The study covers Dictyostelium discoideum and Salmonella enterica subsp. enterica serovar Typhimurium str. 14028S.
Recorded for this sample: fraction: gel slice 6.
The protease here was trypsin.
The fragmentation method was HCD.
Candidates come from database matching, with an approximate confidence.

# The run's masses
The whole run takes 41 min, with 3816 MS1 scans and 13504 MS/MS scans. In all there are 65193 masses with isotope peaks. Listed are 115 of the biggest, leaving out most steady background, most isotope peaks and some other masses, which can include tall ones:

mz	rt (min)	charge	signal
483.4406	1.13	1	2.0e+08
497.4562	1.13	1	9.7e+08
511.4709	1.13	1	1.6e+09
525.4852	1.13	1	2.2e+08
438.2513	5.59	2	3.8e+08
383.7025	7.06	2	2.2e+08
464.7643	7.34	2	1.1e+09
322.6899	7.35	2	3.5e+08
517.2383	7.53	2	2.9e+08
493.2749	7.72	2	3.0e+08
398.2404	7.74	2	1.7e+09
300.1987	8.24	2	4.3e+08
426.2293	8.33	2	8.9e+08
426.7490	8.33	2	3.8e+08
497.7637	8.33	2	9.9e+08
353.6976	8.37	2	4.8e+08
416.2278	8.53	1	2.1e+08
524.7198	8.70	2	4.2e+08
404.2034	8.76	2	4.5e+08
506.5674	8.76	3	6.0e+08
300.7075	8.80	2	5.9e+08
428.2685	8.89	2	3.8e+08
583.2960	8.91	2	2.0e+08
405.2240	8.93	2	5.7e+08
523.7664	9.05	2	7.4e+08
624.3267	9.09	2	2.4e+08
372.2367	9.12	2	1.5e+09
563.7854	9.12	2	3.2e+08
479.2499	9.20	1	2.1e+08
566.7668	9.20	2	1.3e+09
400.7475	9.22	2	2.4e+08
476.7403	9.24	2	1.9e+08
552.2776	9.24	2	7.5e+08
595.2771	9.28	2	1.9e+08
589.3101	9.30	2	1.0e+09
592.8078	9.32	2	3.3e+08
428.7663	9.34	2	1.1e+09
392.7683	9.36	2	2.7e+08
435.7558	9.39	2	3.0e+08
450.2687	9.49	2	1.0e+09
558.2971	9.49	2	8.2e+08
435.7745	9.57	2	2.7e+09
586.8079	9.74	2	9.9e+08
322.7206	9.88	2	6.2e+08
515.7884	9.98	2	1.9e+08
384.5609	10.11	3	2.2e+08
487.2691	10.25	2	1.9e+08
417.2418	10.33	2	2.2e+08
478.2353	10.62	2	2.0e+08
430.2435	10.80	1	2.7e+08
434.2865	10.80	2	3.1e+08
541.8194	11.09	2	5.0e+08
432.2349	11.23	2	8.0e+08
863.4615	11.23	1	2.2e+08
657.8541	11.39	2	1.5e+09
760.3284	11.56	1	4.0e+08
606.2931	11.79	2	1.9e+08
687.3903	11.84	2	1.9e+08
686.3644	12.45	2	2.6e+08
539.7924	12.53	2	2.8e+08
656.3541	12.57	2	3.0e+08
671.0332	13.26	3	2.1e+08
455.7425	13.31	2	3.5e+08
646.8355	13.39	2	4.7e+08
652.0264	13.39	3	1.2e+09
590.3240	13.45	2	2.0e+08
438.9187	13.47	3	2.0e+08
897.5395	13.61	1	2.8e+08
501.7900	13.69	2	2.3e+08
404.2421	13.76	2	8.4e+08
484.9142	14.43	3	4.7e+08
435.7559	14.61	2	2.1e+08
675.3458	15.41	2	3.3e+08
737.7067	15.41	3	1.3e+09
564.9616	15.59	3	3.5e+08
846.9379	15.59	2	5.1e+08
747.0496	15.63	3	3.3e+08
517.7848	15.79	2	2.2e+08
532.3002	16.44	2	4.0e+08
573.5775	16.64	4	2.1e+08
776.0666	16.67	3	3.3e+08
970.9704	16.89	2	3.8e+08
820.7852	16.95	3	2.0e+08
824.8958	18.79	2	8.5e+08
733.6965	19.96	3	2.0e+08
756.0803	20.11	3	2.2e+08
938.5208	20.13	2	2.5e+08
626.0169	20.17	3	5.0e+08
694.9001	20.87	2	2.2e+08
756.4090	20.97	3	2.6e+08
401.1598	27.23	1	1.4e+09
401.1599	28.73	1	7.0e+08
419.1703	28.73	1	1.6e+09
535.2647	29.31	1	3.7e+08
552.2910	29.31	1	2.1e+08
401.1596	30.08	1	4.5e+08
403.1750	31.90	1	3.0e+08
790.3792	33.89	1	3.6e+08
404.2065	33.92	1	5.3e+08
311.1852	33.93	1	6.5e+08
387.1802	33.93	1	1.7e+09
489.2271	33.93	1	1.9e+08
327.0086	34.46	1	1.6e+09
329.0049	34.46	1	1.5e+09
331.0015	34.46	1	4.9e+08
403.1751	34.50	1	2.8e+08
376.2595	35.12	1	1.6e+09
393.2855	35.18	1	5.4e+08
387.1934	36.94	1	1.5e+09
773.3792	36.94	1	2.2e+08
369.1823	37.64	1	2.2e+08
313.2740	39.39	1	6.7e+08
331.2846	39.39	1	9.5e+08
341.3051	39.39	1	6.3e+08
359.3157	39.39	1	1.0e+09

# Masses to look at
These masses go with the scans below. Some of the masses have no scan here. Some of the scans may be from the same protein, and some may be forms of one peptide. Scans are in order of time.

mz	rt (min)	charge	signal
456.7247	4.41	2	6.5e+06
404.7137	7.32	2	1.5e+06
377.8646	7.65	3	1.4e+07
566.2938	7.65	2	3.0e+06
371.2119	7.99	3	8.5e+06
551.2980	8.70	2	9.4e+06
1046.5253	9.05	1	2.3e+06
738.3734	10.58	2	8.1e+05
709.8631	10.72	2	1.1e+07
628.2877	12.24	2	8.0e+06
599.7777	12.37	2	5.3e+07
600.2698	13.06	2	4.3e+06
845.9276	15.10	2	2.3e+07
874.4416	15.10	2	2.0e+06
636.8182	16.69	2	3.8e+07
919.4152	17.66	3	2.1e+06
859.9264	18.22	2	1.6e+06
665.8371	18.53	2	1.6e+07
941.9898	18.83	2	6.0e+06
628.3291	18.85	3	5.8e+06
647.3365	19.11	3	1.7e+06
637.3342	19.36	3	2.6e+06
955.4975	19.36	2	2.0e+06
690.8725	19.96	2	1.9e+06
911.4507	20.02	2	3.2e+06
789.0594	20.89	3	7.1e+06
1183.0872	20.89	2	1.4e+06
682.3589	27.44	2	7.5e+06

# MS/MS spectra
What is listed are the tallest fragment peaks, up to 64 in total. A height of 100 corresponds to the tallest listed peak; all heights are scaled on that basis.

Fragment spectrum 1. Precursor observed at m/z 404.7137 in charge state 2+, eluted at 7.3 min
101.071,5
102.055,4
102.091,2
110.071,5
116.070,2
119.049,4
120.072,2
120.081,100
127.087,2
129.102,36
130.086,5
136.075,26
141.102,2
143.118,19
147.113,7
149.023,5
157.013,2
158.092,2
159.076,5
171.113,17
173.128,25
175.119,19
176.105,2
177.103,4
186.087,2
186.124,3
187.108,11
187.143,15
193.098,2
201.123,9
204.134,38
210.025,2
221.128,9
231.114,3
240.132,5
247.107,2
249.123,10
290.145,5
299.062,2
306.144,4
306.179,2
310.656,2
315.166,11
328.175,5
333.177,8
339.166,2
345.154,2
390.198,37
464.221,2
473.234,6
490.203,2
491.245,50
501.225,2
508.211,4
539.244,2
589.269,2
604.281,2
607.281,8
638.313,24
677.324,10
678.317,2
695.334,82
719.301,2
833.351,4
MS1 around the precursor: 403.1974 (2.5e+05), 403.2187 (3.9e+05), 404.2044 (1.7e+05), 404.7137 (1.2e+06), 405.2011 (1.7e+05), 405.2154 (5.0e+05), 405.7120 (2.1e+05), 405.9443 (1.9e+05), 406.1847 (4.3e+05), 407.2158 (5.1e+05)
Annotated peaks: 120.081 = imm(F), 695.334 = y6, 491.245 = y4, 390.198 = y3, 129.102 = y1-H2O, 638.313 = y5, 143.118 = a2, 171.113 = b2, 315.166 = y2-H2O, 249.123 = internal-FT, 677.324 = y6-H2O, 221.128 = internal-FT-CO, 333.177 = y2, 147.113 = y1, 473.234 = y4-H2O, 159.076 = internal-TG, 130.086 = y1-NH3, 306.144 = internal-GFT, 231.114 = internal-FT-H2O, 310.656 = y5-H2O++, 339.166 = y6-H2O++
Sequences that fit:
1. LGFTGE(cam)K | 65%
2. LGFTGEK(cam) | 5%
The fragments leave the site open.
Protein: Succinate--CoA ligase [GDP-forming] subunit beta, mitochondrial (scsB, Q869S7), if the peptide is right

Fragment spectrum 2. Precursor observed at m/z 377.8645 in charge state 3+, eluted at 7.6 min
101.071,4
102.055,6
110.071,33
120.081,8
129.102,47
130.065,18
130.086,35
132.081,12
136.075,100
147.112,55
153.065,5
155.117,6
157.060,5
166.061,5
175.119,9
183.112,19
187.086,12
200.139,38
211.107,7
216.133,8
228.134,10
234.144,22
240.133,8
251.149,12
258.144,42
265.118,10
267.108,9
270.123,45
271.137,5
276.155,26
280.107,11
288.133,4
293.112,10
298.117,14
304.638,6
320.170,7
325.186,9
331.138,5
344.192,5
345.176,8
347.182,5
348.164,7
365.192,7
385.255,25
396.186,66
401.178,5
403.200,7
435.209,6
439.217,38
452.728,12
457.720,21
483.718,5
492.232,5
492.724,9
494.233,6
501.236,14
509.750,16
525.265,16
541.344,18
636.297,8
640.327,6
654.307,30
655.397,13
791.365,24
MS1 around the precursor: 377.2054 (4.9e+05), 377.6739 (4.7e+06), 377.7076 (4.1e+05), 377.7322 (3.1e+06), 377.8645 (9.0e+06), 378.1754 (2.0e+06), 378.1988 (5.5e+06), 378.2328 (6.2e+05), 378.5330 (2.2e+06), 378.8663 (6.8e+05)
Annotated peaks: 136.075 = imm(Y), 396.186 = y6++, 147.112 = y1, 129.102 = y1-H2O, 200.139 = a2, 130.086 = y1-NH3, 110.071 = imm(H), 654.307 = y5, 791.365 = y6, 234.144 = y2, 525.265 = y4, 509.750 = y8++, 501.236 = y8-NH3++, 251.149 = internal-LH, 452.728 = y7++, 293.112 = internal-EY, 228.134 = b2, 265.118 = internal-EY-CO, 267.108 = internal-HE, 216.133 = y2-H2O, 345.176 = y3-NH3, 636.297 = y5-H2O, 365.192 = internal-NLH, 211.107 = b2-NH3, 494.233 = internal-NLHE, 102.055 = imm(E), 344.192 = y3-H2O, 101.071 = imm(Q)
Sequences that fit:
1. LNLHEYQSK | 99%
Protein: Succinate--CoA ligase [GDP-forming] subunit beta, mitochondrial (scsB, Q869S7)

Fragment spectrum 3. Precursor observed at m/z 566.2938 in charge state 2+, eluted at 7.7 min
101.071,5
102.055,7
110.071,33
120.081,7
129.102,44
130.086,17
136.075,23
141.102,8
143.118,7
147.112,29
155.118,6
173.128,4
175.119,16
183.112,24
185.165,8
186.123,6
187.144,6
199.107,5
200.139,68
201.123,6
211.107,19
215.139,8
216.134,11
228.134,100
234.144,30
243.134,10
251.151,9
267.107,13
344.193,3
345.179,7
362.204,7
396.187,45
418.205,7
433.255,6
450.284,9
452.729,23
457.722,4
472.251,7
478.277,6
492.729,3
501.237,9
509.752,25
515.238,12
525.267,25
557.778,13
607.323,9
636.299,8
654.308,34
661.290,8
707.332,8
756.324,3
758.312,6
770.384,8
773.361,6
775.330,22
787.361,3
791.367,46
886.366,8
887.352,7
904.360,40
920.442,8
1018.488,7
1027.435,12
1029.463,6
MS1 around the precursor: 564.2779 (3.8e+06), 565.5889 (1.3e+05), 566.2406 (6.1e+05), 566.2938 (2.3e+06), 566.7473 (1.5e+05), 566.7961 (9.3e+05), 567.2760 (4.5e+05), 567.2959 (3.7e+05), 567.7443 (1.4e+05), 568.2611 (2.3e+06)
The same neutral mass as scan 2, at another charge and at about the same time. Recurring here: that scan's y1, y2, y4, y5, y6, y6++, y7++ and y8++.
Annotated peaks: 228.134 = b2, 200.139 = a2, 791.367 = y6, 396.187 = y6++, 129.102 = y1-H2O, 654.308 = y5, 110.071 = imm(H), 234.144 = y2, 147.112 = y1, 509.752 = y8++, 525.267 = y4, 452.729 = y7++, 136.075 = imm(Y), 211.107 = b2-NH3, 130.086 = y1-NH3, 557.778 = p-NH3++, 267.107 = internal-HE, 216.134 = y2-H2O, 251.151 = internal-LH, 607.323 = b5, 450.284 = a4, 501.237 = y8-NH3++, 636.299 = y5-H2O, 770.384 = b6, 1018.488 = y8, 102.055 = imm(E), 362.204 = y3, 345.179 = y3-NH3, 478.277 = b4, 773.361 = y6-H2O, 101.071 = imm(Q), 344.193 = y3-H2O
Sequences that fit:
1. LNLHEYQSK | 99%
Protein: Succinate--CoA ligase [GDP-forming] subunit beta, mitochondrial (scsB, Q869S7)

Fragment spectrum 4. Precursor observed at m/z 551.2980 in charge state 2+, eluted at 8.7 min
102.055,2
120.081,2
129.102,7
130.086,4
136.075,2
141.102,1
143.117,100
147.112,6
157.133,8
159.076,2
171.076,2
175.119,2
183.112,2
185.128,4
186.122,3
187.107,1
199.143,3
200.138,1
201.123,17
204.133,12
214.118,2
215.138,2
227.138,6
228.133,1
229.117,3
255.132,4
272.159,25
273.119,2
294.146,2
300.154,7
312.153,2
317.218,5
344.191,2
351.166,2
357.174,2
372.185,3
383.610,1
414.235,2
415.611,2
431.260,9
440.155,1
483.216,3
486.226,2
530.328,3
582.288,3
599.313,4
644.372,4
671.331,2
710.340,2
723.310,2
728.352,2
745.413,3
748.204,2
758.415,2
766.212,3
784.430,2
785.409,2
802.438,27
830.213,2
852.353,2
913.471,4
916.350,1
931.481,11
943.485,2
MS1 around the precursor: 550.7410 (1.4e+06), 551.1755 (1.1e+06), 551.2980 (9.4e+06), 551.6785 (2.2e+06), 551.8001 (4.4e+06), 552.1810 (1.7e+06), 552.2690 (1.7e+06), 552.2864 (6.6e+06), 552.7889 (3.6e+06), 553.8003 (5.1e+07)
Annotated peaks: 143.117 = a1, 802.438 = y8, 272.159 = a2, 204.133 = y2, 931.481 = y9, 431.260 = y4, 300.154 = b2, 129.102 = y1-H2O, 147.112 = y1, 317.218 = y3, 130.086 = y1-NH3, 913.471 = y9-H2O, 644.372 = y6, 745.413 = y7, 530.328 = y5, 186.122 = y2-H2O, 372.185 = internal-GTNV, 102.055 = imm(E), 784.430 = y8-H2O, 785.409 = y8-NH3, 414.235 = y4-NH3, 214.118 = internal-NV, 273.119 = internal-GTN, 671.331 = b6, 357.174 = b3, 159.076 = internal-GT, 187.107 = y2-NH3, 228.133 = internal-NI, 200.138 = internal-NI-CO
Sequences that fit:
1. (cam)-LEGTNVNIGK | 85%
Protein: Succinate--CoA ligase [GDP-forming] subunit beta, mitochondrial (scsB, Q869S7)

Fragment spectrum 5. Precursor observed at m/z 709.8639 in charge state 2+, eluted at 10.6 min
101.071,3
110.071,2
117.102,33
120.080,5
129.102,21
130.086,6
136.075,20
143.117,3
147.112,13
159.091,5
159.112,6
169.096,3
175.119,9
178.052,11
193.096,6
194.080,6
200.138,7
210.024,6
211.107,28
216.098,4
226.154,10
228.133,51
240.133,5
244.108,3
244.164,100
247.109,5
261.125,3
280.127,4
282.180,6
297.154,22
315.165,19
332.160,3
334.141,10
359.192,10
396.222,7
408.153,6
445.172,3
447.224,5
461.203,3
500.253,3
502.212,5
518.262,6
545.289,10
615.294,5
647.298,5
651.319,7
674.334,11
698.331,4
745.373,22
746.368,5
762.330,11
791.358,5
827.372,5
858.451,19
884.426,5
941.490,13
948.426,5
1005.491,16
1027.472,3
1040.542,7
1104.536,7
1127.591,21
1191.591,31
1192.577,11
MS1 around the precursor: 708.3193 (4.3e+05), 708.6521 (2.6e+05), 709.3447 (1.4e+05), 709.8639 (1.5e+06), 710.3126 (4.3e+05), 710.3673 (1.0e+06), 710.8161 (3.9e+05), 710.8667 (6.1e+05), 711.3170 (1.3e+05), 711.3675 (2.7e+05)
Annotated peaks: 244.164 = y2, 228.133 = b2, 1191.591 = y11, 211.107 = b2-NH3, 297.154 = b3-H2O, 745.373 = y7, 129.102 = y1-H2O, 1127.591 = y11-CH4SO, 858.451 = y8, 315.165 = b3, 1005.491 = y9, 147.112 = y1, 941.490 = y9-CH4SO, 674.334 = y6, 359.192 = y3, 545.289 = y5, 226.154 = y2-H2O, 334.141 = internal-SVM(ox), 200.138 = a2, 651.319 = y12-H2O++, 396.222 = b4-H2O, 130.086 = y1-NH3, 447.224 = internal-SVM(ox)L, 247.109 = internal-VM(ox), 216.098 = internal-QS, 332.160 = internal-M(ox)LA, 261.125 = internal-M(ox)L, 101.071 = imm(Q), 461.203 = internal-M(ox)LAE
Sequences that fit:
1. VQSVM(ox)LAESVDPK | 99%
Protein: Succinate--CoA ligase [GDP-forming] subunit beta, mitochondrial (scsB, Q869S7)

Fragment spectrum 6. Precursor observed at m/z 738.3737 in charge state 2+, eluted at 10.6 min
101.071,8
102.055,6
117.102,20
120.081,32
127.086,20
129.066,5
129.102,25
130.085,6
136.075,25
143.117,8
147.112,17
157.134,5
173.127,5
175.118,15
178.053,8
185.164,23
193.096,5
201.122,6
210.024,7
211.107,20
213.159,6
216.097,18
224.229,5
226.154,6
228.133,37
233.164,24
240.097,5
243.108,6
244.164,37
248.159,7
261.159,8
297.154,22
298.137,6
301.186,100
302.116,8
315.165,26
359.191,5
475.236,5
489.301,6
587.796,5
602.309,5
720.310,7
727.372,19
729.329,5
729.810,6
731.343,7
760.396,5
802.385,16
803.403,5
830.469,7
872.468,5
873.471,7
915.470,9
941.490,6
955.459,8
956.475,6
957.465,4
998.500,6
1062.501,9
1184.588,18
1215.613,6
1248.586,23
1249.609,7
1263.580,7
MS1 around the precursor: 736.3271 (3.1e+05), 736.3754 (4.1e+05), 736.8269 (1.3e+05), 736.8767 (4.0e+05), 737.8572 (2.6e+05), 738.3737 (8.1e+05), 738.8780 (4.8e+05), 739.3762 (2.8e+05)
Annotated peaks: 244.164 = y2, 228.133 = b2, 315.165 = b3, 129.102 = y1-H2O, 1248.586 = y11, 297.154 = b3-H2O, 211.107 = b2-NH3, 727.372 = b7-H2O, 147.112 = y1, 802.385 = y7, 915.470 = y8, 1062.501 = y9, 101.071 = imm(Q), 731.343 = y6, 102.055 = imm(E), 998.500 = y9-CH4SO, 226.154 = y2-H2O, 298.137 = b3-NH3, 130.085 = y1-NH3, 602.309 = y5
Sequences that fit:
1. VQSVM(ox)LAESVD(cam)PK | 35%
2. VQSVM(ox)LAE(cam)SVDPK | 15%
The fragments leave the site open.
Protein: Succinate--CoA ligase [GDP-forming] subunit beta, mitochondrial (scsB, Q869S7), if the peptide is right

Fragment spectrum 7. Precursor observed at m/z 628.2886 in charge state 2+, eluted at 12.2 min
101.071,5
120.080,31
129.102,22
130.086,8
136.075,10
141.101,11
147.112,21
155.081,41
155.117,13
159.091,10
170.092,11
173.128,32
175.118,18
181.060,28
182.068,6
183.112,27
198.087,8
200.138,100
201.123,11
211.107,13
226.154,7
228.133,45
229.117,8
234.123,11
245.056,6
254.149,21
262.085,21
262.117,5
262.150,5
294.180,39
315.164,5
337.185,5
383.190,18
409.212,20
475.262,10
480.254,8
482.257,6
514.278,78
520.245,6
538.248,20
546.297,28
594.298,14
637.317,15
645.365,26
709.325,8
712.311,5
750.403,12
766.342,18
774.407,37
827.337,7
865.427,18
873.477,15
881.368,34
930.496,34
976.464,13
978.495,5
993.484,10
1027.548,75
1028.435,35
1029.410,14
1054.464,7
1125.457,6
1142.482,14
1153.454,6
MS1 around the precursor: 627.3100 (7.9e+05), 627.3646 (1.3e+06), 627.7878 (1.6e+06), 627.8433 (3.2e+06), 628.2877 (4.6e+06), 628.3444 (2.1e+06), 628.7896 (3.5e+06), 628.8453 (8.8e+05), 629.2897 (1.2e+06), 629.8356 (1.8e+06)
Annotated peaks: 200.138 = a2, 228.133 = b2, 1028.435 = y8, 881.368 = y7, 120.080 = imm(F), 409.212 = y3, 766.342 = y6, 175.118 = y1, 1142.482 = y9, 594.298 = y5, 211.107 = b2-NH3, 480.254 = y4, 1125.457 = y9-NH3
Sequences that fit:
1. INFDD(cam)NASFR | 55%
2. INFD(cam)DNASFR | 20%
3. NM(ox)QDLVEDFK isolated at M+1 | 10%
Protein: Succinate--CoA ligase [GDP-forming] subunit beta, mitochondrial (scsB, Q869S7), if the peptide is right

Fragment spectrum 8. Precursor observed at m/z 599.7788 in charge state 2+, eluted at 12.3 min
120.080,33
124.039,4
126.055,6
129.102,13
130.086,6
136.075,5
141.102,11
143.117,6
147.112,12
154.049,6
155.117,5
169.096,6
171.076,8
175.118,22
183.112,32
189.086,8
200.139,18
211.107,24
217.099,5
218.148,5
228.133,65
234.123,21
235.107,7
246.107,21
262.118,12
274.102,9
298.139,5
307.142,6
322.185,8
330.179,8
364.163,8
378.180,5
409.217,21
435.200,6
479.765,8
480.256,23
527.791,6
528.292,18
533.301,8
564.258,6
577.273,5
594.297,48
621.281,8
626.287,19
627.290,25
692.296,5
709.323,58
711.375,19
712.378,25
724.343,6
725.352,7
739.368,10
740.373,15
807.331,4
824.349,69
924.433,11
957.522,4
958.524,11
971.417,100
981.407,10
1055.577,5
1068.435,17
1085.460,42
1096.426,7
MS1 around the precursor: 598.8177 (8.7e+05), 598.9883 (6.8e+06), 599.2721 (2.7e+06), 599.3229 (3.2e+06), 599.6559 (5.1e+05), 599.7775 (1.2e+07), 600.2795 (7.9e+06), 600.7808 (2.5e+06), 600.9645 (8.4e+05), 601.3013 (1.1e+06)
Annotated peaks: 971.417 = y8, 824.349 = y7, 228.133 = b2, 709.323 = y6, 594.297 = y5, 1085.460 = y9, 120.080 = imm(F), 211.107 = b2-NH3, 480.256 = y4, 175.118 = y1, 409.217 = y3, 234.123 = internal-NF-CO, 200.139 = a2, 1068.435 = y9-NH3, 262.118 = internal-NF, 322.185 = y2, 235.107 = internal-SF, 577.273 = y5-NH3, 692.296 = y6-NH3, 807.331 = y7-NH3
Sequences that fit:
1. INFDDNASFR | 99%
Protein: Succinate--CoA ligase [GDP-forming] subunit beta, mitochondrial (scsB, Q869S7)

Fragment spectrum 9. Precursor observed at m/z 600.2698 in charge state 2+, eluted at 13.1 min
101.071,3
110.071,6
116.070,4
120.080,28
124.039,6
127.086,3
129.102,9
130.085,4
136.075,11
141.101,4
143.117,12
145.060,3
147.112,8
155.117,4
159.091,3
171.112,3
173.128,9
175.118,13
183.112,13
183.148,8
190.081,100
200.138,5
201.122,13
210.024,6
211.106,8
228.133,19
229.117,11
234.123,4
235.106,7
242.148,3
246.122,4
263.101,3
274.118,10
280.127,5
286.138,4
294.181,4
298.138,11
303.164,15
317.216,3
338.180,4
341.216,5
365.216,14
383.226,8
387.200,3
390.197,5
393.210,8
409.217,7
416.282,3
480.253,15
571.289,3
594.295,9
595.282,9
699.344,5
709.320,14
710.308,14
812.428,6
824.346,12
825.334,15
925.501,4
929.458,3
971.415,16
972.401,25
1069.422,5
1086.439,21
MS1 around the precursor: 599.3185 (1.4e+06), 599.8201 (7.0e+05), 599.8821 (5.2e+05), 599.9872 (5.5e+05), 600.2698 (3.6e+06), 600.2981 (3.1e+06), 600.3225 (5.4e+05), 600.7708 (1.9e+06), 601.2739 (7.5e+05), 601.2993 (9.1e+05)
Relative to scan 8, this peptide measures about 0.98 Da heavier. The peaks in common include scan 8's b2, y1, y3 and y4. Moved by the same mass: that scan's y5 to 595.282, y6 to 710.308, y7 to 825.334, y8 to 972.401, y9 to 1086.439.
Annotated peaks: 120.080 = imm(F), 972.401 = y8, 1086.439 = y9, 228.133 = b2, 825.334 = y7, 480.253 = y4, 710.308 = y6, 175.118 = y1, 595.282 = y5, 211.106 = b2-NH3, 409.217 = y3, 200.138 = a2, 1069.422 = y9-NH3
Sequences that fit:
1. INFDDN(deam)ASFR | 95%
Protein: Succinate--CoA ligase [GDP-forming] subunit beta, mitochondrial (scsB, Q869S7)

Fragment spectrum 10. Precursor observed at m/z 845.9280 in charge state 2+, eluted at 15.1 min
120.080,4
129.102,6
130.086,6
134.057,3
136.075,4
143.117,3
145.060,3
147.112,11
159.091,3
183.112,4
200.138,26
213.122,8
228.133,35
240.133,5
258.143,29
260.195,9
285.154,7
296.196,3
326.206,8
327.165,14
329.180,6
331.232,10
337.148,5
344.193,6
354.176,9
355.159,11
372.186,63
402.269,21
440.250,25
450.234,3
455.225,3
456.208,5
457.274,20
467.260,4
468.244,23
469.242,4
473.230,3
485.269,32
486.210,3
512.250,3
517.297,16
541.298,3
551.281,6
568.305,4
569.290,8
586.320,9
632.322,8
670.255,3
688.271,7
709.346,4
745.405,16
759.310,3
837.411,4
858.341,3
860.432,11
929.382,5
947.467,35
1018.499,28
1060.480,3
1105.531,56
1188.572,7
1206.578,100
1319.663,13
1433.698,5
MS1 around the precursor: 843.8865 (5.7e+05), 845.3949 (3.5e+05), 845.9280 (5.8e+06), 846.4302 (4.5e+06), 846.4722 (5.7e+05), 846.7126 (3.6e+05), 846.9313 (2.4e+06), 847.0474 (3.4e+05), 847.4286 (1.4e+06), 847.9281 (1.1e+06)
Annotated peaks: 1206.578 = y12, 372.186 = b4, 1105.531 = y11, 947.467 = y9, 228.133 = internal-LN, 485.269 = b5, 258.143 = b3, 1018.499 = y10, 200.138 = internal-LN-CO, 468.244 = b5-NH3, 402.269 = y4, 457.274 = a5, 745.405 = y7, 517.297 = y5, 1319.663 = y13, 860.432 = y8, 147.112 = y1, 355.159 = b4-NH3, 331.232 = y3, 354.176 = b4-H2O, 586.320 = b6, 260.195 = y2, 632.322 = y6, 569.290 = b6-NH3, 285.154 = internal-GLN, 1188.572 = y12-H2O, 129.102 = y1-H2O, 329.180 = internal-NIT, 344.193 = a4, 130.086 = y1-NH3, 1433.698 = y14, 240.133 = b3-H2O, 568.305 = b6-H2O, 837.411 = p-NH3++, 467.260 = b5-H2O, 145.060 = b2
Sequences that fit:
1. SGLNITSASDLDDAAIK | 99%
Protein: Succinate--CoA ligase [GDP-forming] subunit beta, mitochondrial (scsB, Q869S7)

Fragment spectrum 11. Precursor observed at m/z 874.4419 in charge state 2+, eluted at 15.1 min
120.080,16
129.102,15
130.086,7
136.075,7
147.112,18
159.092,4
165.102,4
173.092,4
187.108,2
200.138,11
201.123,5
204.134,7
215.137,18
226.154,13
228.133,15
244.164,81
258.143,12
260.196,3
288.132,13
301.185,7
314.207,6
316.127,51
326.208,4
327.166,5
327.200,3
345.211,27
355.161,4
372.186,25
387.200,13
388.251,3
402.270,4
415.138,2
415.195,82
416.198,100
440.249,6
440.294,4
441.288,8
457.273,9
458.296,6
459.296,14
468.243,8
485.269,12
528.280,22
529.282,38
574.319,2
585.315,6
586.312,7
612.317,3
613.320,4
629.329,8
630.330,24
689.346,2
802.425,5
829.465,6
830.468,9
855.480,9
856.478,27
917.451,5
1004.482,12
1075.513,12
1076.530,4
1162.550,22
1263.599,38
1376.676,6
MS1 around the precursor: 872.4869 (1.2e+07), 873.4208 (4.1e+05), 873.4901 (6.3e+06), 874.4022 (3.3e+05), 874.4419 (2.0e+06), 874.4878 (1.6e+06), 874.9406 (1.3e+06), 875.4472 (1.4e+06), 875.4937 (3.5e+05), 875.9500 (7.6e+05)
Compared with scan 10, this peptide measures about 57.03 Da heavier. Shared peaks include scan 10's b3, b4, b5, b6, y1, y2 and y4. Shifted by that mass: scan 10's y5 to 574.319, y6 to 689.346, y7 to 802.425, y8 to 917.451, y9 to 1004.482.
Annotated peaks: 1263.599 = y12, 372.186 = b4, 1162.550 = y11, 147.112 = y1, 129.102 = y1-H2O, 258.143 = b3, 485.269 = b5, 1004.482 = y9, 1075.513 = y10, 457.273 = a5, 468.243 = b5-NH3, 586.312 = b6, 130.086 = y1-NH3, 1376.676 = y13, 314.207 = y3-NH3, 802.425 = y7, 917.451 = y8, 402.270 = y4, 355.161 = b4-NH3, 260.196 = y2, 689.346 = y6, 574.319 = y5
Sequences that fit:
1. SGLNITSASDLDD(cam)AAIK | 65%
2. SGLNITSASDLD(cam)DAAIK | 5%
The fragments leave the site open.
Protein: Succinate--CoA ligase [GDP-forming] subunit beta, mitochondrial (scsB, Q869S7), if the peptide is right

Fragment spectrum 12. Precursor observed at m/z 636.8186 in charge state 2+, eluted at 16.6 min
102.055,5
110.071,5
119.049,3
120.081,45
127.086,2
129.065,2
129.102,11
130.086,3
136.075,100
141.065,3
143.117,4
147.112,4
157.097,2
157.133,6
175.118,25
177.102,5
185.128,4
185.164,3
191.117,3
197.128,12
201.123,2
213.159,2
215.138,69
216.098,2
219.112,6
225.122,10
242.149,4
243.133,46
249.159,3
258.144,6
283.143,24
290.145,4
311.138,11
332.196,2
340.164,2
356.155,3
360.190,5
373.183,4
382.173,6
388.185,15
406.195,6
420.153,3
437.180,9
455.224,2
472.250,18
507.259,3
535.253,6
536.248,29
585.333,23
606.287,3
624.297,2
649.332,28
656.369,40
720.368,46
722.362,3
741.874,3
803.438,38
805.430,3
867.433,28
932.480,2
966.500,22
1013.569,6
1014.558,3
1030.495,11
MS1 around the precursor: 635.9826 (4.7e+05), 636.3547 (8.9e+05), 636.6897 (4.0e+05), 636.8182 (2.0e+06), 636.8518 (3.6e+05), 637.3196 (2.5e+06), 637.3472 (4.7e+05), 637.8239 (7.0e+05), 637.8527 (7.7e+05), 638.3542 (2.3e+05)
Annotated peaks: 136.075 = imm(Y), 215.138 = a2, 720.368 = y6, 243.133 = b2, 120.081 = imm(F), 656.369 = y6-CH4SO, 803.438 = y7-CH4SO, 536.248 = y4, 649.332 = y5, 867.433 = y7, 175.118 = y1, 283.143 = internal-YF-CO, 585.333 = y5-CH4SO, 966.500 = y8-CH4SO, 472.250 = y4-CH4SO, 388.185 = b3-H2O, 1030.495 = y8, 311.138 = internal-YF, 225.122 = b2-H2O, 437.180 = y3, 535.253 = b4-H2O, 382.173 = internal-YFA, 157.133 = internal-AI-CO, 219.112 = internal-FA, 406.195 = b3, 102.055 = a1, 360.190 = internal-IVM(ox), 290.145 = y2, 373.183 = y3-CH4SO, 185.128 = internal-AI, 191.117 = internal-FA-CO, 420.153 = y3-NH3, 185.164 = internal-IV-CO, 606.287 = b5-H2O, 332.196 = internal-FAI, 213.159 = internal-IV, 624.297 = b5
Sequences that fit:
1. ELYFAIVM(ox)DR | 99%
Protein: Succinate--CoA ligase [GDP-forming] subunit beta, mitochondrial (scsB, Q869S7)

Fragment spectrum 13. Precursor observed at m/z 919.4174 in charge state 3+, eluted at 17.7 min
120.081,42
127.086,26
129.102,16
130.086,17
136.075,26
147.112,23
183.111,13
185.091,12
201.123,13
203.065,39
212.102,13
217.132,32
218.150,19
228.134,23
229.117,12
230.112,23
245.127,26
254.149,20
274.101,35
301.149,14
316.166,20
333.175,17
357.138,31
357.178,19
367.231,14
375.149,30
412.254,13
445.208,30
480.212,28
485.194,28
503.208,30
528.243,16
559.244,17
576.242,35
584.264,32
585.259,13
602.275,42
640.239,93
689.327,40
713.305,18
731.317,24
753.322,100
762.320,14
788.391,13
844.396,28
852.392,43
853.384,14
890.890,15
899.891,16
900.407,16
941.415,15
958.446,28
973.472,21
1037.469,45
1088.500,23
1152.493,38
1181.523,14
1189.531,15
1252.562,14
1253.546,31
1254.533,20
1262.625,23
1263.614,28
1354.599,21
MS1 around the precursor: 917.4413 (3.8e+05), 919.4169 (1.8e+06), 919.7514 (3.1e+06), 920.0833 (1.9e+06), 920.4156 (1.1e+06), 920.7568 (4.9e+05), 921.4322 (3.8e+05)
Annotated peaks: 753.322 = y6, 640.239 = y5, 1037.469 = y9, 852.392 = y7, 602.275 = b6, 120.081 = imm(F), 689.327 = y6-CH4SO, 203.065 = b2, 1152.493 = y10, 576.242 = y5-CH4SO, 274.101 = b3, 584.264 = b6-H2O, 217.132 = internal-PF-CO, 357.138 = b4-H2O, 1253.546 = y11, 445.208 = internal-PFAE, 503.208 = b5, 375.149 = b4, 958.446 = b9, 480.212 = y4, 485.194 = b5-H2O, 844.396 = b8, 245.127 = internal-PF, 731.317 = b7, 1088.500 = y10-CH4SO, 230.112 = internal-TQ, 147.112 = y1, 228.134 = internal-QV, 1354.599 = y12, 973.472 = y9-CH4SO, 316.166 = internal-PFA, 357.178 = internal-QVE, 218.150 = y2, 713.305 = b7-H2O, 130.086 = y1-NH3, 333.175 = y3, 129.102 = y1-H2O, 899.891 = y16++, 890.890 = y16-H2O++, 941.415 = b9-NH3, 301.149 = internal-ATQ, 788.391 = y7-CH4SO, 201.123 = y2-NH3, 212.102 = internal-NP, 229.117 = internal-VE
Sequences that fit:
1. SDATQVEINPFAETTDGQVIC(cam)M(ox)DAK | 99%
Protein: Succinate--CoA ligase [GDP-forming] subunit beta, mitochondrial (scsB, Q869S7)

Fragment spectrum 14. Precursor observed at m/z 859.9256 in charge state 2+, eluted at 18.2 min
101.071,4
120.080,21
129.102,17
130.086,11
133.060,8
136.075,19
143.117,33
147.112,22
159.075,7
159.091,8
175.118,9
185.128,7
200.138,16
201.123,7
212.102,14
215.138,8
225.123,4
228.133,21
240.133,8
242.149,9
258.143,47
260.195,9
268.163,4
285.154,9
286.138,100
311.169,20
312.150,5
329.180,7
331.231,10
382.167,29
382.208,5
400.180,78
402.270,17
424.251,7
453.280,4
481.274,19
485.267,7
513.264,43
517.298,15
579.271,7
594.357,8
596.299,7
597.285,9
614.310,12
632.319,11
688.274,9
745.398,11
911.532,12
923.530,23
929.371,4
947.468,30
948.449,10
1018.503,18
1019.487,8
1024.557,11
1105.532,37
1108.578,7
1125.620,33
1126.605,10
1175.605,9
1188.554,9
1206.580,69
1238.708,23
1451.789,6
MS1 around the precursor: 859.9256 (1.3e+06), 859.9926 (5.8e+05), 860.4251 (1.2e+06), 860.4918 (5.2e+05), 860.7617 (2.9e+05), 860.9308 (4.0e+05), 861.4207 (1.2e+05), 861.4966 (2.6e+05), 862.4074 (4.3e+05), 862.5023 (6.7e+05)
Against scan 10, this peptide measures about 28.00 Da heavier. The peaks in common include that scan's y4, y5, y6, y7, y9, y10, y11 and y12. Moved by the same mass: that scan's b3 to 286.138, b4 to 400.180, b5 to 513.264, b6 to 614.310.
Annotated peaks: 286.138 = b3, 400.180 = b4, 1206.580 = y12, 258.143 = a3, 513.264 = b5, 1105.532 = y11, 947.468 = y9, 382.167 = b4-H2O, 147.112 = y1, 228.133 = internal-LN, 311.169 = internal-NIT-H2O, 1018.503 = y10, 402.270 = y4, 129.102 = y1-H2O, 200.138 = internal-LN-CO, 517.298 = y5, 614.310 = b6, 130.086 = y1-NH3, 632.319 = y6, 745.398 = y7, 331.231 = y3, 260.195 = y2, 1188.554 = y12-H2O, 285.154 = internal-GLN, 597.285 = b6-NH3, 215.138 = internal-IT, 596.299 = b6-H2O, 159.075 = internal-SA, 485.267 = a5, 185.128 = internal-AI, 329.180 = internal-NIT
Sequences that fit:
1. (fo)-SGLNITSASDLDDAAIK | 75%
2. S(fo)GLNITSASDLDDAAIK | 5%
The fragments leave the site open.
Protein: Succinate--CoA ligase [GDP-forming] subunit beta, mitochondrial (scsB, Q869S7), if the peptide is right

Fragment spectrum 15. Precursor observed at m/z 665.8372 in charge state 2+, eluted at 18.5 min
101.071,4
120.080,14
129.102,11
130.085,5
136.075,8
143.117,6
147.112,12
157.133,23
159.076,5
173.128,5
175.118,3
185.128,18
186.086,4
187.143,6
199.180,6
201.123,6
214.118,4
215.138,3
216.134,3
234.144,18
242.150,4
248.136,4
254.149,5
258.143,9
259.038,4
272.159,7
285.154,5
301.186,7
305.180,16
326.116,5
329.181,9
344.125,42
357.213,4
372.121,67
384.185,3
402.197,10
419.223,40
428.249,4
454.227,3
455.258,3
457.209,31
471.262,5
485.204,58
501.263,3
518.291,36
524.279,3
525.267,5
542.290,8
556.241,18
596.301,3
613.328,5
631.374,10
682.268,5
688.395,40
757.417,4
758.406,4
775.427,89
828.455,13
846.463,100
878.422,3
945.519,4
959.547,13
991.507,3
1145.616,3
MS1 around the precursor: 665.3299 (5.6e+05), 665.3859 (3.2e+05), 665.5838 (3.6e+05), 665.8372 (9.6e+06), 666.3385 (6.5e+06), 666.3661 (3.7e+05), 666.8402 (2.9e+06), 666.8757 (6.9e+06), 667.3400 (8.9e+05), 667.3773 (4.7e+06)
Annotated peaks: 846.463 = y9, 775.427 = y8, 372.121 = b3, 485.204 = b4, 344.125 = a3, 419.223 = y4, 688.395 = y7, 518.291 = y5, 457.209 = a4, 157.133 = internal-IA-CO, 556.241 = b5, 234.144 = y2, 185.128 = internal-IA, 305.180 = y3, 959.547 = y10, 828.455 = y9-H2O, 147.112 = y1, 129.102 = y1-H2O, 631.374 = y6, 402.197 = y4-NH3, 258.143 = internal-SGI, 329.181 = internal-IASG, 272.159 = internal-IAS, 254.149 = internal-IAS-H2O, 285.154 = internal-VNA, 130.085 = y1-NH3, 159.076 = internal-AS, 214.118 = internal-VN, 757.417 = y8-H2O, 758.406 = y8-NH3, 357.213 = internal-SGIV, 186.086 = internal-NA, 259.038 = b2, 501.263 = y5-NH3, 216.134 = y2-H2O
Sequences that fit:
1. C(pyrocam)DIIASGIVNASK | 75%
Protein: Succinate--CoA ligase [GDP-forming] subunit beta, mitochondrial (scsB, Q869S7), if the peptide is right

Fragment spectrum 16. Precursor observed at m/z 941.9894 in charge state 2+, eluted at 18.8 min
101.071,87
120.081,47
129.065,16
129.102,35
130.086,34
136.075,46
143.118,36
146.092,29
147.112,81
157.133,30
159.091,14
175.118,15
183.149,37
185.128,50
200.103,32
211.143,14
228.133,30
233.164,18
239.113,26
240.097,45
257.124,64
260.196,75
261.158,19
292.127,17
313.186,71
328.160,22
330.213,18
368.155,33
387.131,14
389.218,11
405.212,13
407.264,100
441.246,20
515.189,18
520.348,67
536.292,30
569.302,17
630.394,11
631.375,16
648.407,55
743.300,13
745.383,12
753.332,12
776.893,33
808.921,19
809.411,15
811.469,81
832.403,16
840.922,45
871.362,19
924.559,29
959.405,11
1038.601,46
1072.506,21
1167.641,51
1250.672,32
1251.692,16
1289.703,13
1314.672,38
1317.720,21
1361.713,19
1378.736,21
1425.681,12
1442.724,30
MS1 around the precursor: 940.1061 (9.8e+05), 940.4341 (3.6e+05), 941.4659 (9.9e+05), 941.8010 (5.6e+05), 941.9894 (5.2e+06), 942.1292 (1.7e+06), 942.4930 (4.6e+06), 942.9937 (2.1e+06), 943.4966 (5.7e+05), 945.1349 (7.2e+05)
Annotated peaks: 407.264 = y3, 101.071 = imm(Q), 147.112 = y1, 811.469 = y6, 260.196 = y2, 313.186 = b3, 520.348 = y4, 257.124 = internal-QQ, 648.407 = y5, 1167.641 = y9, 185.128 = b2, 120.081 = imm(F), 1038.601 = y8, 136.075 = imm(Y), 840.922 = y13-H2O++, 1314.672 = y10, 129.102 = y1-H2O, 130.086 = y1-NH3, 776.893 = y12-H2O++, 200.103 = internal-AQ, 1250.672 = y10-CH4SO, 228.133 = internal-NL, 157.133 = a2, 1442.724 = y11, 924.559 = y7, 328.160 = internal-AQQ, 1072.506 = b9, 1378.736 = y11-CH4SO, 441.246 = b4, 261.158 = internal-LF, 233.164 = internal-LF-CO, 292.127 = internal-YQ, 569.302 = b5, 631.375 = y5-NH3, 405.212 = internal-LYQ, 389.218 = internal-QLF
Sequences that fit:
1. IAQQQM(ox)ENLYQLFIK | 99%
Protein: Succinate--CoA ligase [GDP-forming] subunit beta, mitochondrial (scsB, Q869S7)

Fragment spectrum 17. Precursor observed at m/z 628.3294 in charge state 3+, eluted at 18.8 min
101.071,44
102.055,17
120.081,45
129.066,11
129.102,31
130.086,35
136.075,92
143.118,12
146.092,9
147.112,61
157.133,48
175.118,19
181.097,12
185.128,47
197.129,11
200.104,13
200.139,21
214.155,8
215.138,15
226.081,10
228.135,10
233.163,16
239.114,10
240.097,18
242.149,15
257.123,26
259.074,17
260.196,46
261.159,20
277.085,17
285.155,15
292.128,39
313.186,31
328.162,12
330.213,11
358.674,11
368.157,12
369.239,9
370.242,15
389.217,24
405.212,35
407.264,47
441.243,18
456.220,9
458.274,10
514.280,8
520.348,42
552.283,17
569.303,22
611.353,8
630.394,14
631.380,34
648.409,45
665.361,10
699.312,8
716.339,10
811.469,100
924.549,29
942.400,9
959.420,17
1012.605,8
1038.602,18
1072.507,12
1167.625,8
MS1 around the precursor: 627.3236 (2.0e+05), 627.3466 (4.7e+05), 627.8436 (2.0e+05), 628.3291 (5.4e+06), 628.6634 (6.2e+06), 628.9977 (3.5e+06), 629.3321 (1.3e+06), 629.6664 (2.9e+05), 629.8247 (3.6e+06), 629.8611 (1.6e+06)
The same neutral mass as scan 16, in a different charge state and at about the same time. Recurring here: that scan's y1, y2, y3, y4, y5, y6, y7 and y8.
Annotated peaks: 811.469 = y6, 136.075 = imm(Y), 147.112 = y1, 157.133 = a2, 407.264 = y3, 185.128 = b2, 260.196 = y2, 120.081 = imm(F), 648.409 = y5, 101.071 = imm(Q), 520.348 = y4, 292.128 = internal-YQ, 130.086 = y1-NH3, 405.212 = internal-LYQ, 631.380 = y5-NH3, 313.186 = b3, 129.102 = y1-H2O, 924.549 = y7, 257.123 = internal-QQ, 389.217 = internal-QLF, 569.303 = b5, 200.139 = internal-NL-CO, 261.159 = internal-LF, 441.243 = b4, 1038.602 = y8, 552.283 = internal-YQLF, 259.074 = internal-M(ox)E-H2O, 959.420 = b8, 102.055 = imm(E), 277.085 = internal-M(ox)E, 233.163 = internal-LF-CO, 242.149 = internal-QL, 200.104 = internal-AQ, 1072.507 = b9, 328.162 = internal-AQQ, 228.135 = internal-NL, 716.339 = b6, 456.220 = internal-AQQQ, 942.400 = b8-NH3, 699.312 = b6-NH3, 214.155 = internal-QL-CO
Sequences that fit:
1. IAQQQM(ox)ENLYQLFIK | 99%
Protein: Succinate--CoA ligase [GDP-forming] subunit beta, mitochondrial (scsB, Q869S7)

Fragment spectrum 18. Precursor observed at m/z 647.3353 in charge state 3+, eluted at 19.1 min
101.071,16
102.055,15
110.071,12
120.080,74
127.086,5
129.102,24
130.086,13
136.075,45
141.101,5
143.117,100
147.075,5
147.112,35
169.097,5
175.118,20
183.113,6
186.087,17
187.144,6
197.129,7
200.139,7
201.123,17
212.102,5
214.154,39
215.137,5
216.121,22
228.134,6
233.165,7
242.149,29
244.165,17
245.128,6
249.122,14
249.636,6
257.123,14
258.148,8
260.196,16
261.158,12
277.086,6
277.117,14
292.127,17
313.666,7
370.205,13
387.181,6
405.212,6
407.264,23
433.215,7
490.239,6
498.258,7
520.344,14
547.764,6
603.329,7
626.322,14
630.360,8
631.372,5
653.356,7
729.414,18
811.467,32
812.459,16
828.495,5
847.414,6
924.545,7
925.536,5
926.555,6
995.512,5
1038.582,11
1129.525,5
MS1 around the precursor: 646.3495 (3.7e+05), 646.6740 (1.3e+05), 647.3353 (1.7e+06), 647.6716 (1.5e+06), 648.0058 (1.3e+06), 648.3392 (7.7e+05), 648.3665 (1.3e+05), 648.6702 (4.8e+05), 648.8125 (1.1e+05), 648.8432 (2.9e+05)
Compared with scan 17, this peptide measures about 57.02 Da heavier. Recurring here: that scan's y1, y2, y3, y4, y6, y7 and y8. Shifted by that mass: scan 17's b2 to 242.149, b3 to 370.205, b4 to 498.258, b5 to 626.322, b9 to 1129.525.
Annotated peaks: 143.117 = a1, 120.080 = imm(F), 136.075 = imm(Y), 214.154 = a2, 147.112 = y1, 811.467 = y6, 242.149 = b2, 129.102 = y1-H2O, 407.264 = y3, 292.127 = internal-YQ, 101.071 = imm(Q), 260.196 = y2, 102.055 = imm(E), 257.123 = internal-QQ, 520.344 = y4, 626.322 = b5, 130.086 = y1-NH3, 370.205 = b3, 261.158 = internal-LF, 1038.582 = y8, 924.545 = y7, 200.139 = internal-NL-CO, 498.258 = b4, 233.165 = internal-LF-CO, 277.086 = internal-M(ox)E, 405.212 = internal-LYQ, 228.134 = internal-NL, 1129.525 = b9, 631.372 = y5-NH3
Sequences that fit:
1. (cam)-IAQQQM(ox)ENLYQLFIK | 70%
Protein: Succinate--CoA ligase [GDP-forming] subunit beta, mitochondrial (scsB, Q869S7), if the peptide is right

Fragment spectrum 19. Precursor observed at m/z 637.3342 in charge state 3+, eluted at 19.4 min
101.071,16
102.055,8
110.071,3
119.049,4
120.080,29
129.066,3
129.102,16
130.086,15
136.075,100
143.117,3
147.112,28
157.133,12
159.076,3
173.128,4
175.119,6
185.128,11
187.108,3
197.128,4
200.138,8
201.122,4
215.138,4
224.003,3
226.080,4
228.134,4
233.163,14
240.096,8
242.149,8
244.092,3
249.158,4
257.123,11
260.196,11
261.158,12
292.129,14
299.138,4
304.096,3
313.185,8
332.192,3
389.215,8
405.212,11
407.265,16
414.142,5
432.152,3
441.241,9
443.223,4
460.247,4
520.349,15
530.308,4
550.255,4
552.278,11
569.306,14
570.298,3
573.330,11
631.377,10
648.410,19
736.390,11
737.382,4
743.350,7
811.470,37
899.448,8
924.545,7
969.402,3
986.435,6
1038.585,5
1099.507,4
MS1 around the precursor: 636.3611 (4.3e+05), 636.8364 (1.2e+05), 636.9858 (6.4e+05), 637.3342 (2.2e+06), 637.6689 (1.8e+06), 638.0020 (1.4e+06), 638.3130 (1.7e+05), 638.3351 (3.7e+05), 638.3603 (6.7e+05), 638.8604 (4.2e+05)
Annotated peaks: none made
Sequences that fit: no peptide assigned

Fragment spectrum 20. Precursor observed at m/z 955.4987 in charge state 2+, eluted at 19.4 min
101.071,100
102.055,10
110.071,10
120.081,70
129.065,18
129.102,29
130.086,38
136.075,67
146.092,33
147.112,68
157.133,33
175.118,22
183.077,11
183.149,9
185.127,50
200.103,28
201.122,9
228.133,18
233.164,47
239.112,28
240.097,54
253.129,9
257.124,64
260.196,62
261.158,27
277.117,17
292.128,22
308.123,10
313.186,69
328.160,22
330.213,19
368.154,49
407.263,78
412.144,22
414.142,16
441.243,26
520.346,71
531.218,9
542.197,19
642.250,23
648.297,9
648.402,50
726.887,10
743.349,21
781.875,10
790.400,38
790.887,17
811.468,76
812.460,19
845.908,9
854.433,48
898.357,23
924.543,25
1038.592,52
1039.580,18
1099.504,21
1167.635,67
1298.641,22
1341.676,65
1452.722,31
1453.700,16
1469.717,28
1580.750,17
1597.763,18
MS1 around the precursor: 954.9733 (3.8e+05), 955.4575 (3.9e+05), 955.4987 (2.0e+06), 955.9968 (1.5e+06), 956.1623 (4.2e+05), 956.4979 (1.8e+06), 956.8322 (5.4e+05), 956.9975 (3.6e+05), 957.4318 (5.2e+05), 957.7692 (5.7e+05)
Annotated peaks: none made
Sequences that fit: none found

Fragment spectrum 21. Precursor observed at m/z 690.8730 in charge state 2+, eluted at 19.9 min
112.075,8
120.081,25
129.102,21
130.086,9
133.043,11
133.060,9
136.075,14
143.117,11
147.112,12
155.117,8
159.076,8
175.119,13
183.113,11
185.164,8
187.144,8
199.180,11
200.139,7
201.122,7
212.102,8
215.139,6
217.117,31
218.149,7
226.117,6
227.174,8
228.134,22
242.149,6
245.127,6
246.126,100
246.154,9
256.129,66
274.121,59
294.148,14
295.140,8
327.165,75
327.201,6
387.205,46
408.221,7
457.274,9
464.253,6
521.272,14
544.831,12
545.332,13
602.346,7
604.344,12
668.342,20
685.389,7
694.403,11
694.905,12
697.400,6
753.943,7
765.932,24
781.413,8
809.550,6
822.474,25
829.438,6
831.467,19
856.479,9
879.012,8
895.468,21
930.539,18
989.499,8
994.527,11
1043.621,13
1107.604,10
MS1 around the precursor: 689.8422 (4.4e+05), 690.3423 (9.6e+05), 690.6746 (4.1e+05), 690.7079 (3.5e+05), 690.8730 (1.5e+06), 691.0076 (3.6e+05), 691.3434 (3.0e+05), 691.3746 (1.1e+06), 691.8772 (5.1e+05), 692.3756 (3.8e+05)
Annotated peaks: 246.126 = a2, 274.121 = b2, 387.205 = b3, 120.081 = imm(F), 228.134 = internal-GGI, 895.468 = y8, 129.102 = y1-H2O, 668.342 = y6, 831.467 = y8-CH4SO, 930.539 = y9-CH4SO, 294.148 = y2, 521.272 = y5, 1043.621 = y10-CH4SO, 147.112 = y1, 604.344 = y6-CH4SO, 133.043 = a1, 994.527 = y9, 130.086 = y1-NH3, 457.274 = y5-CH4SO, 602.346 = y11-NH3++, 464.253 = y4, 327.201 = internal-LVN
Sequences that fit:
1. C(cam)LLVNIFGGIM(ox)K | 99%
Protein: Succinate--CoA ligase [GDP-forming] subunit beta, mitochondrial (scsB, Q869S7)

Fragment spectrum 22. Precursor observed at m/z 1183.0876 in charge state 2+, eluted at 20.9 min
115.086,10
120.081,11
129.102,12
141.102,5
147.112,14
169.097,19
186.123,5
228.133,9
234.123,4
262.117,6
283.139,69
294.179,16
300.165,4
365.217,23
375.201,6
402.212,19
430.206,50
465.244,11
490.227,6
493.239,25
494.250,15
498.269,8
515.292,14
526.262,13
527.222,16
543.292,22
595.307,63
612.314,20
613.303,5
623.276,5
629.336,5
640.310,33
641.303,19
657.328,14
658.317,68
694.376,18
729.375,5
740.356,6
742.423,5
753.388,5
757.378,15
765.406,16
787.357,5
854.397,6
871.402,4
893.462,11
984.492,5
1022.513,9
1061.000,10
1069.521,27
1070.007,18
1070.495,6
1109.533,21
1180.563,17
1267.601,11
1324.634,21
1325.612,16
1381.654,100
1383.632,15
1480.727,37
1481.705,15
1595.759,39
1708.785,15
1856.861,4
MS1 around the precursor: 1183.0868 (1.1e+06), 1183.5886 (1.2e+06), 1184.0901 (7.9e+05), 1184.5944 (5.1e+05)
Annotated peaks: 1381.654 = y14, 283.139 = internal-PAN, 658.317 = internal-PANFLD, 595.307 = y5, 430.206 = internal-PANF, 1595.759 = y16, 1480.727 = y15, 640.310 = b7-NH3, 1069.521 = y21++, 493.239 = b6-NH3, 365.217 = y3, 543.292 = internal-PANFL, 1324.634 = y13, 1109.533 = y10, 169.097 = internal-PA, 694.376 = y6, 1180.563 = y11, 294.179 = y2, 765.406 = y7, 657.328 = b7, 147.112 = y1, 129.102 = y1-H2O, 1267.601 = y12, 893.462 = y8, 120.081 = imm(F), 1061.000 = y21-NH3++, 228.133 = b3, 1022.513 = y9, 490.227 = internal-NFLD, 375.201 = internal-NFL, 262.117 = internal-NF, 141.102 = internal-PA-CO, 753.388 = b8-NH3, 629.336 = a7, 234.123 = internal-NF-CO
Sequences that fit:
1. GGIPANFLDVGGSASEQAVTEAFK | 99%
Protein: Succinate--CoA ligase [GDP-forming] subunit beta, mitochondrial (scsB, Q869S7)

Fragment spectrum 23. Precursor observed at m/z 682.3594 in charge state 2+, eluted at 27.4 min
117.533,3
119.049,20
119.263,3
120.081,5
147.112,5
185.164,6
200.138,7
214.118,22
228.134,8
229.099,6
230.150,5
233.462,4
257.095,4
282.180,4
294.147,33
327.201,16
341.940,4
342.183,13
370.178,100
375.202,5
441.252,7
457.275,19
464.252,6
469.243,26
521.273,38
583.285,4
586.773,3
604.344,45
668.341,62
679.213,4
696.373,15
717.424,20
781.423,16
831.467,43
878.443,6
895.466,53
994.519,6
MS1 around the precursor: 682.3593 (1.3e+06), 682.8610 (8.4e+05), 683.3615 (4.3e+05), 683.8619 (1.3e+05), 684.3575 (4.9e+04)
Compared with scan 21, this peptide measures about 17.03 Da lighter. The peaks in common include that scan's y1, y2, y4, y5, y6 and y8. Shifted by that mass: scan 21's b2 to 257.095, b3 to 370.178.
Annotated peaks: 370.178 = b3, 668.341 = y6, 895.466 = y8, 604.344 = y6-CH4SO, 831.467 = y8-CH4SO, 521.273 = y5, 294.147 = y2, 469.243 = b4, 214.118 = internal-VN, 717.424 = y7-CH4SO, 457.275 = y5-CH4SO, 327.201 = internal-LVN, 781.423 = y7, 696.373 = b6, 342.183 = a3, 228.134 = internal-NI, 200.138 = internal-NI-CO, 441.252 = a4, 229.099 = a2, 464.252 = y4, 878.443 = y8-NH3, 147.112 = y1, 375.202 = internal-NIF, 230.150 = y2-CH4SO, 120.081 = imm(F), 583.285 = b5, 257.095 = b2
Sequences that fit:
1. C(pyrocam)LLVNIFGGIM(ox)K | 75%
Protein: Succinate--CoA ligase [GDP-forming] subunit beta, mitochondrial (scsB, Q869S7), if the peptide is right

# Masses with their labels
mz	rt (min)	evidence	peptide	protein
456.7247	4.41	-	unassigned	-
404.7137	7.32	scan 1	LGFTGE(cam)K (uncertain)	scsB, if the peptide is right
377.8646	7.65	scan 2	LNLHEYQSK	scsB
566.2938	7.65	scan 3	LNLHEYQSK	scsB
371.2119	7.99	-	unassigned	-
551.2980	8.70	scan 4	(cam)-LEGTNVNIGK	scsB
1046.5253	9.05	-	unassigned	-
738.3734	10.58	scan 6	VQSVM(ox)LAESVD(cam)PK (only a guess)	scsB, if the peptide is right
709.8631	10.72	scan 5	VQSVM(ox)LAESVDPK	scsB
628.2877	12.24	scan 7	INFDD(cam)NASFR (uncertain)	scsB, if the peptide is right
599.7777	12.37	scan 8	INFDDNASFR	scsB
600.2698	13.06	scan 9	INFDDN(deam)ASFR	scsB
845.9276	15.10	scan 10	SGLNITSASDLDDAAIK	scsB
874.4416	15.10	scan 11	SGLNITSASDLDD(cam)AAIK (uncertain)	scsB, if the peptide is right
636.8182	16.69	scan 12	ELYFAIVM(ox)DR	scsB
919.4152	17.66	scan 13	SDATQVEINPFAETTDGQVIC(cam)M(ox)DAK	scsB
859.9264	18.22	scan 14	(fo)-SGLNITSASDLDDAAIK (uncertain)	scsB, if the peptide is right
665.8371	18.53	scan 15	C(pyrocam)DIIASGIVNASK (uncertain)	scsB, if the peptide is right
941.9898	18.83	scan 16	IAQQQM(ox)ENLYQLFIK	scsB
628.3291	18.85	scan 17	IAQQQM(ox)ENLYQLFIK	scsB
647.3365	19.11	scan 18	(cam)-IAQQQM(ox)ENLYQLFIK (uncertain)	scsB, if the peptide is right
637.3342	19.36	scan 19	unassigned	-
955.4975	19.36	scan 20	unassigned	-
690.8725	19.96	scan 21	C(cam)LLVNIFGGIM(ox)K	scsB
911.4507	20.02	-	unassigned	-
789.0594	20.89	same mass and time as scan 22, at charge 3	GGIPANFLDVGGSASEQAVTEAFK	scsB
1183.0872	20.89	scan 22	GGIPANFLDVGGSASEQAVTEAFK	scsB
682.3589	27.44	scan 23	C(pyrocam)LLVNIFGGIM(ox)K (uncertain)	scsB, if the peptide is right

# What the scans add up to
- Scans 2, 3, 4, 5, 8, 9, 10, 12, 13, 16, 17, 21 and 22: 10 peptides of Succinate--CoA ligase [GDP-forming] subunit beta, mitochondrial (scsB, Q869S7). These scans cover residues 27-35, 126-138, 140-149, 209-258, 313-336, 346-357, 382-391 and 397-413 of its 420 residues. Scans 1, 6, 7, 11, 14, 15, 18 and 23 may belong here too.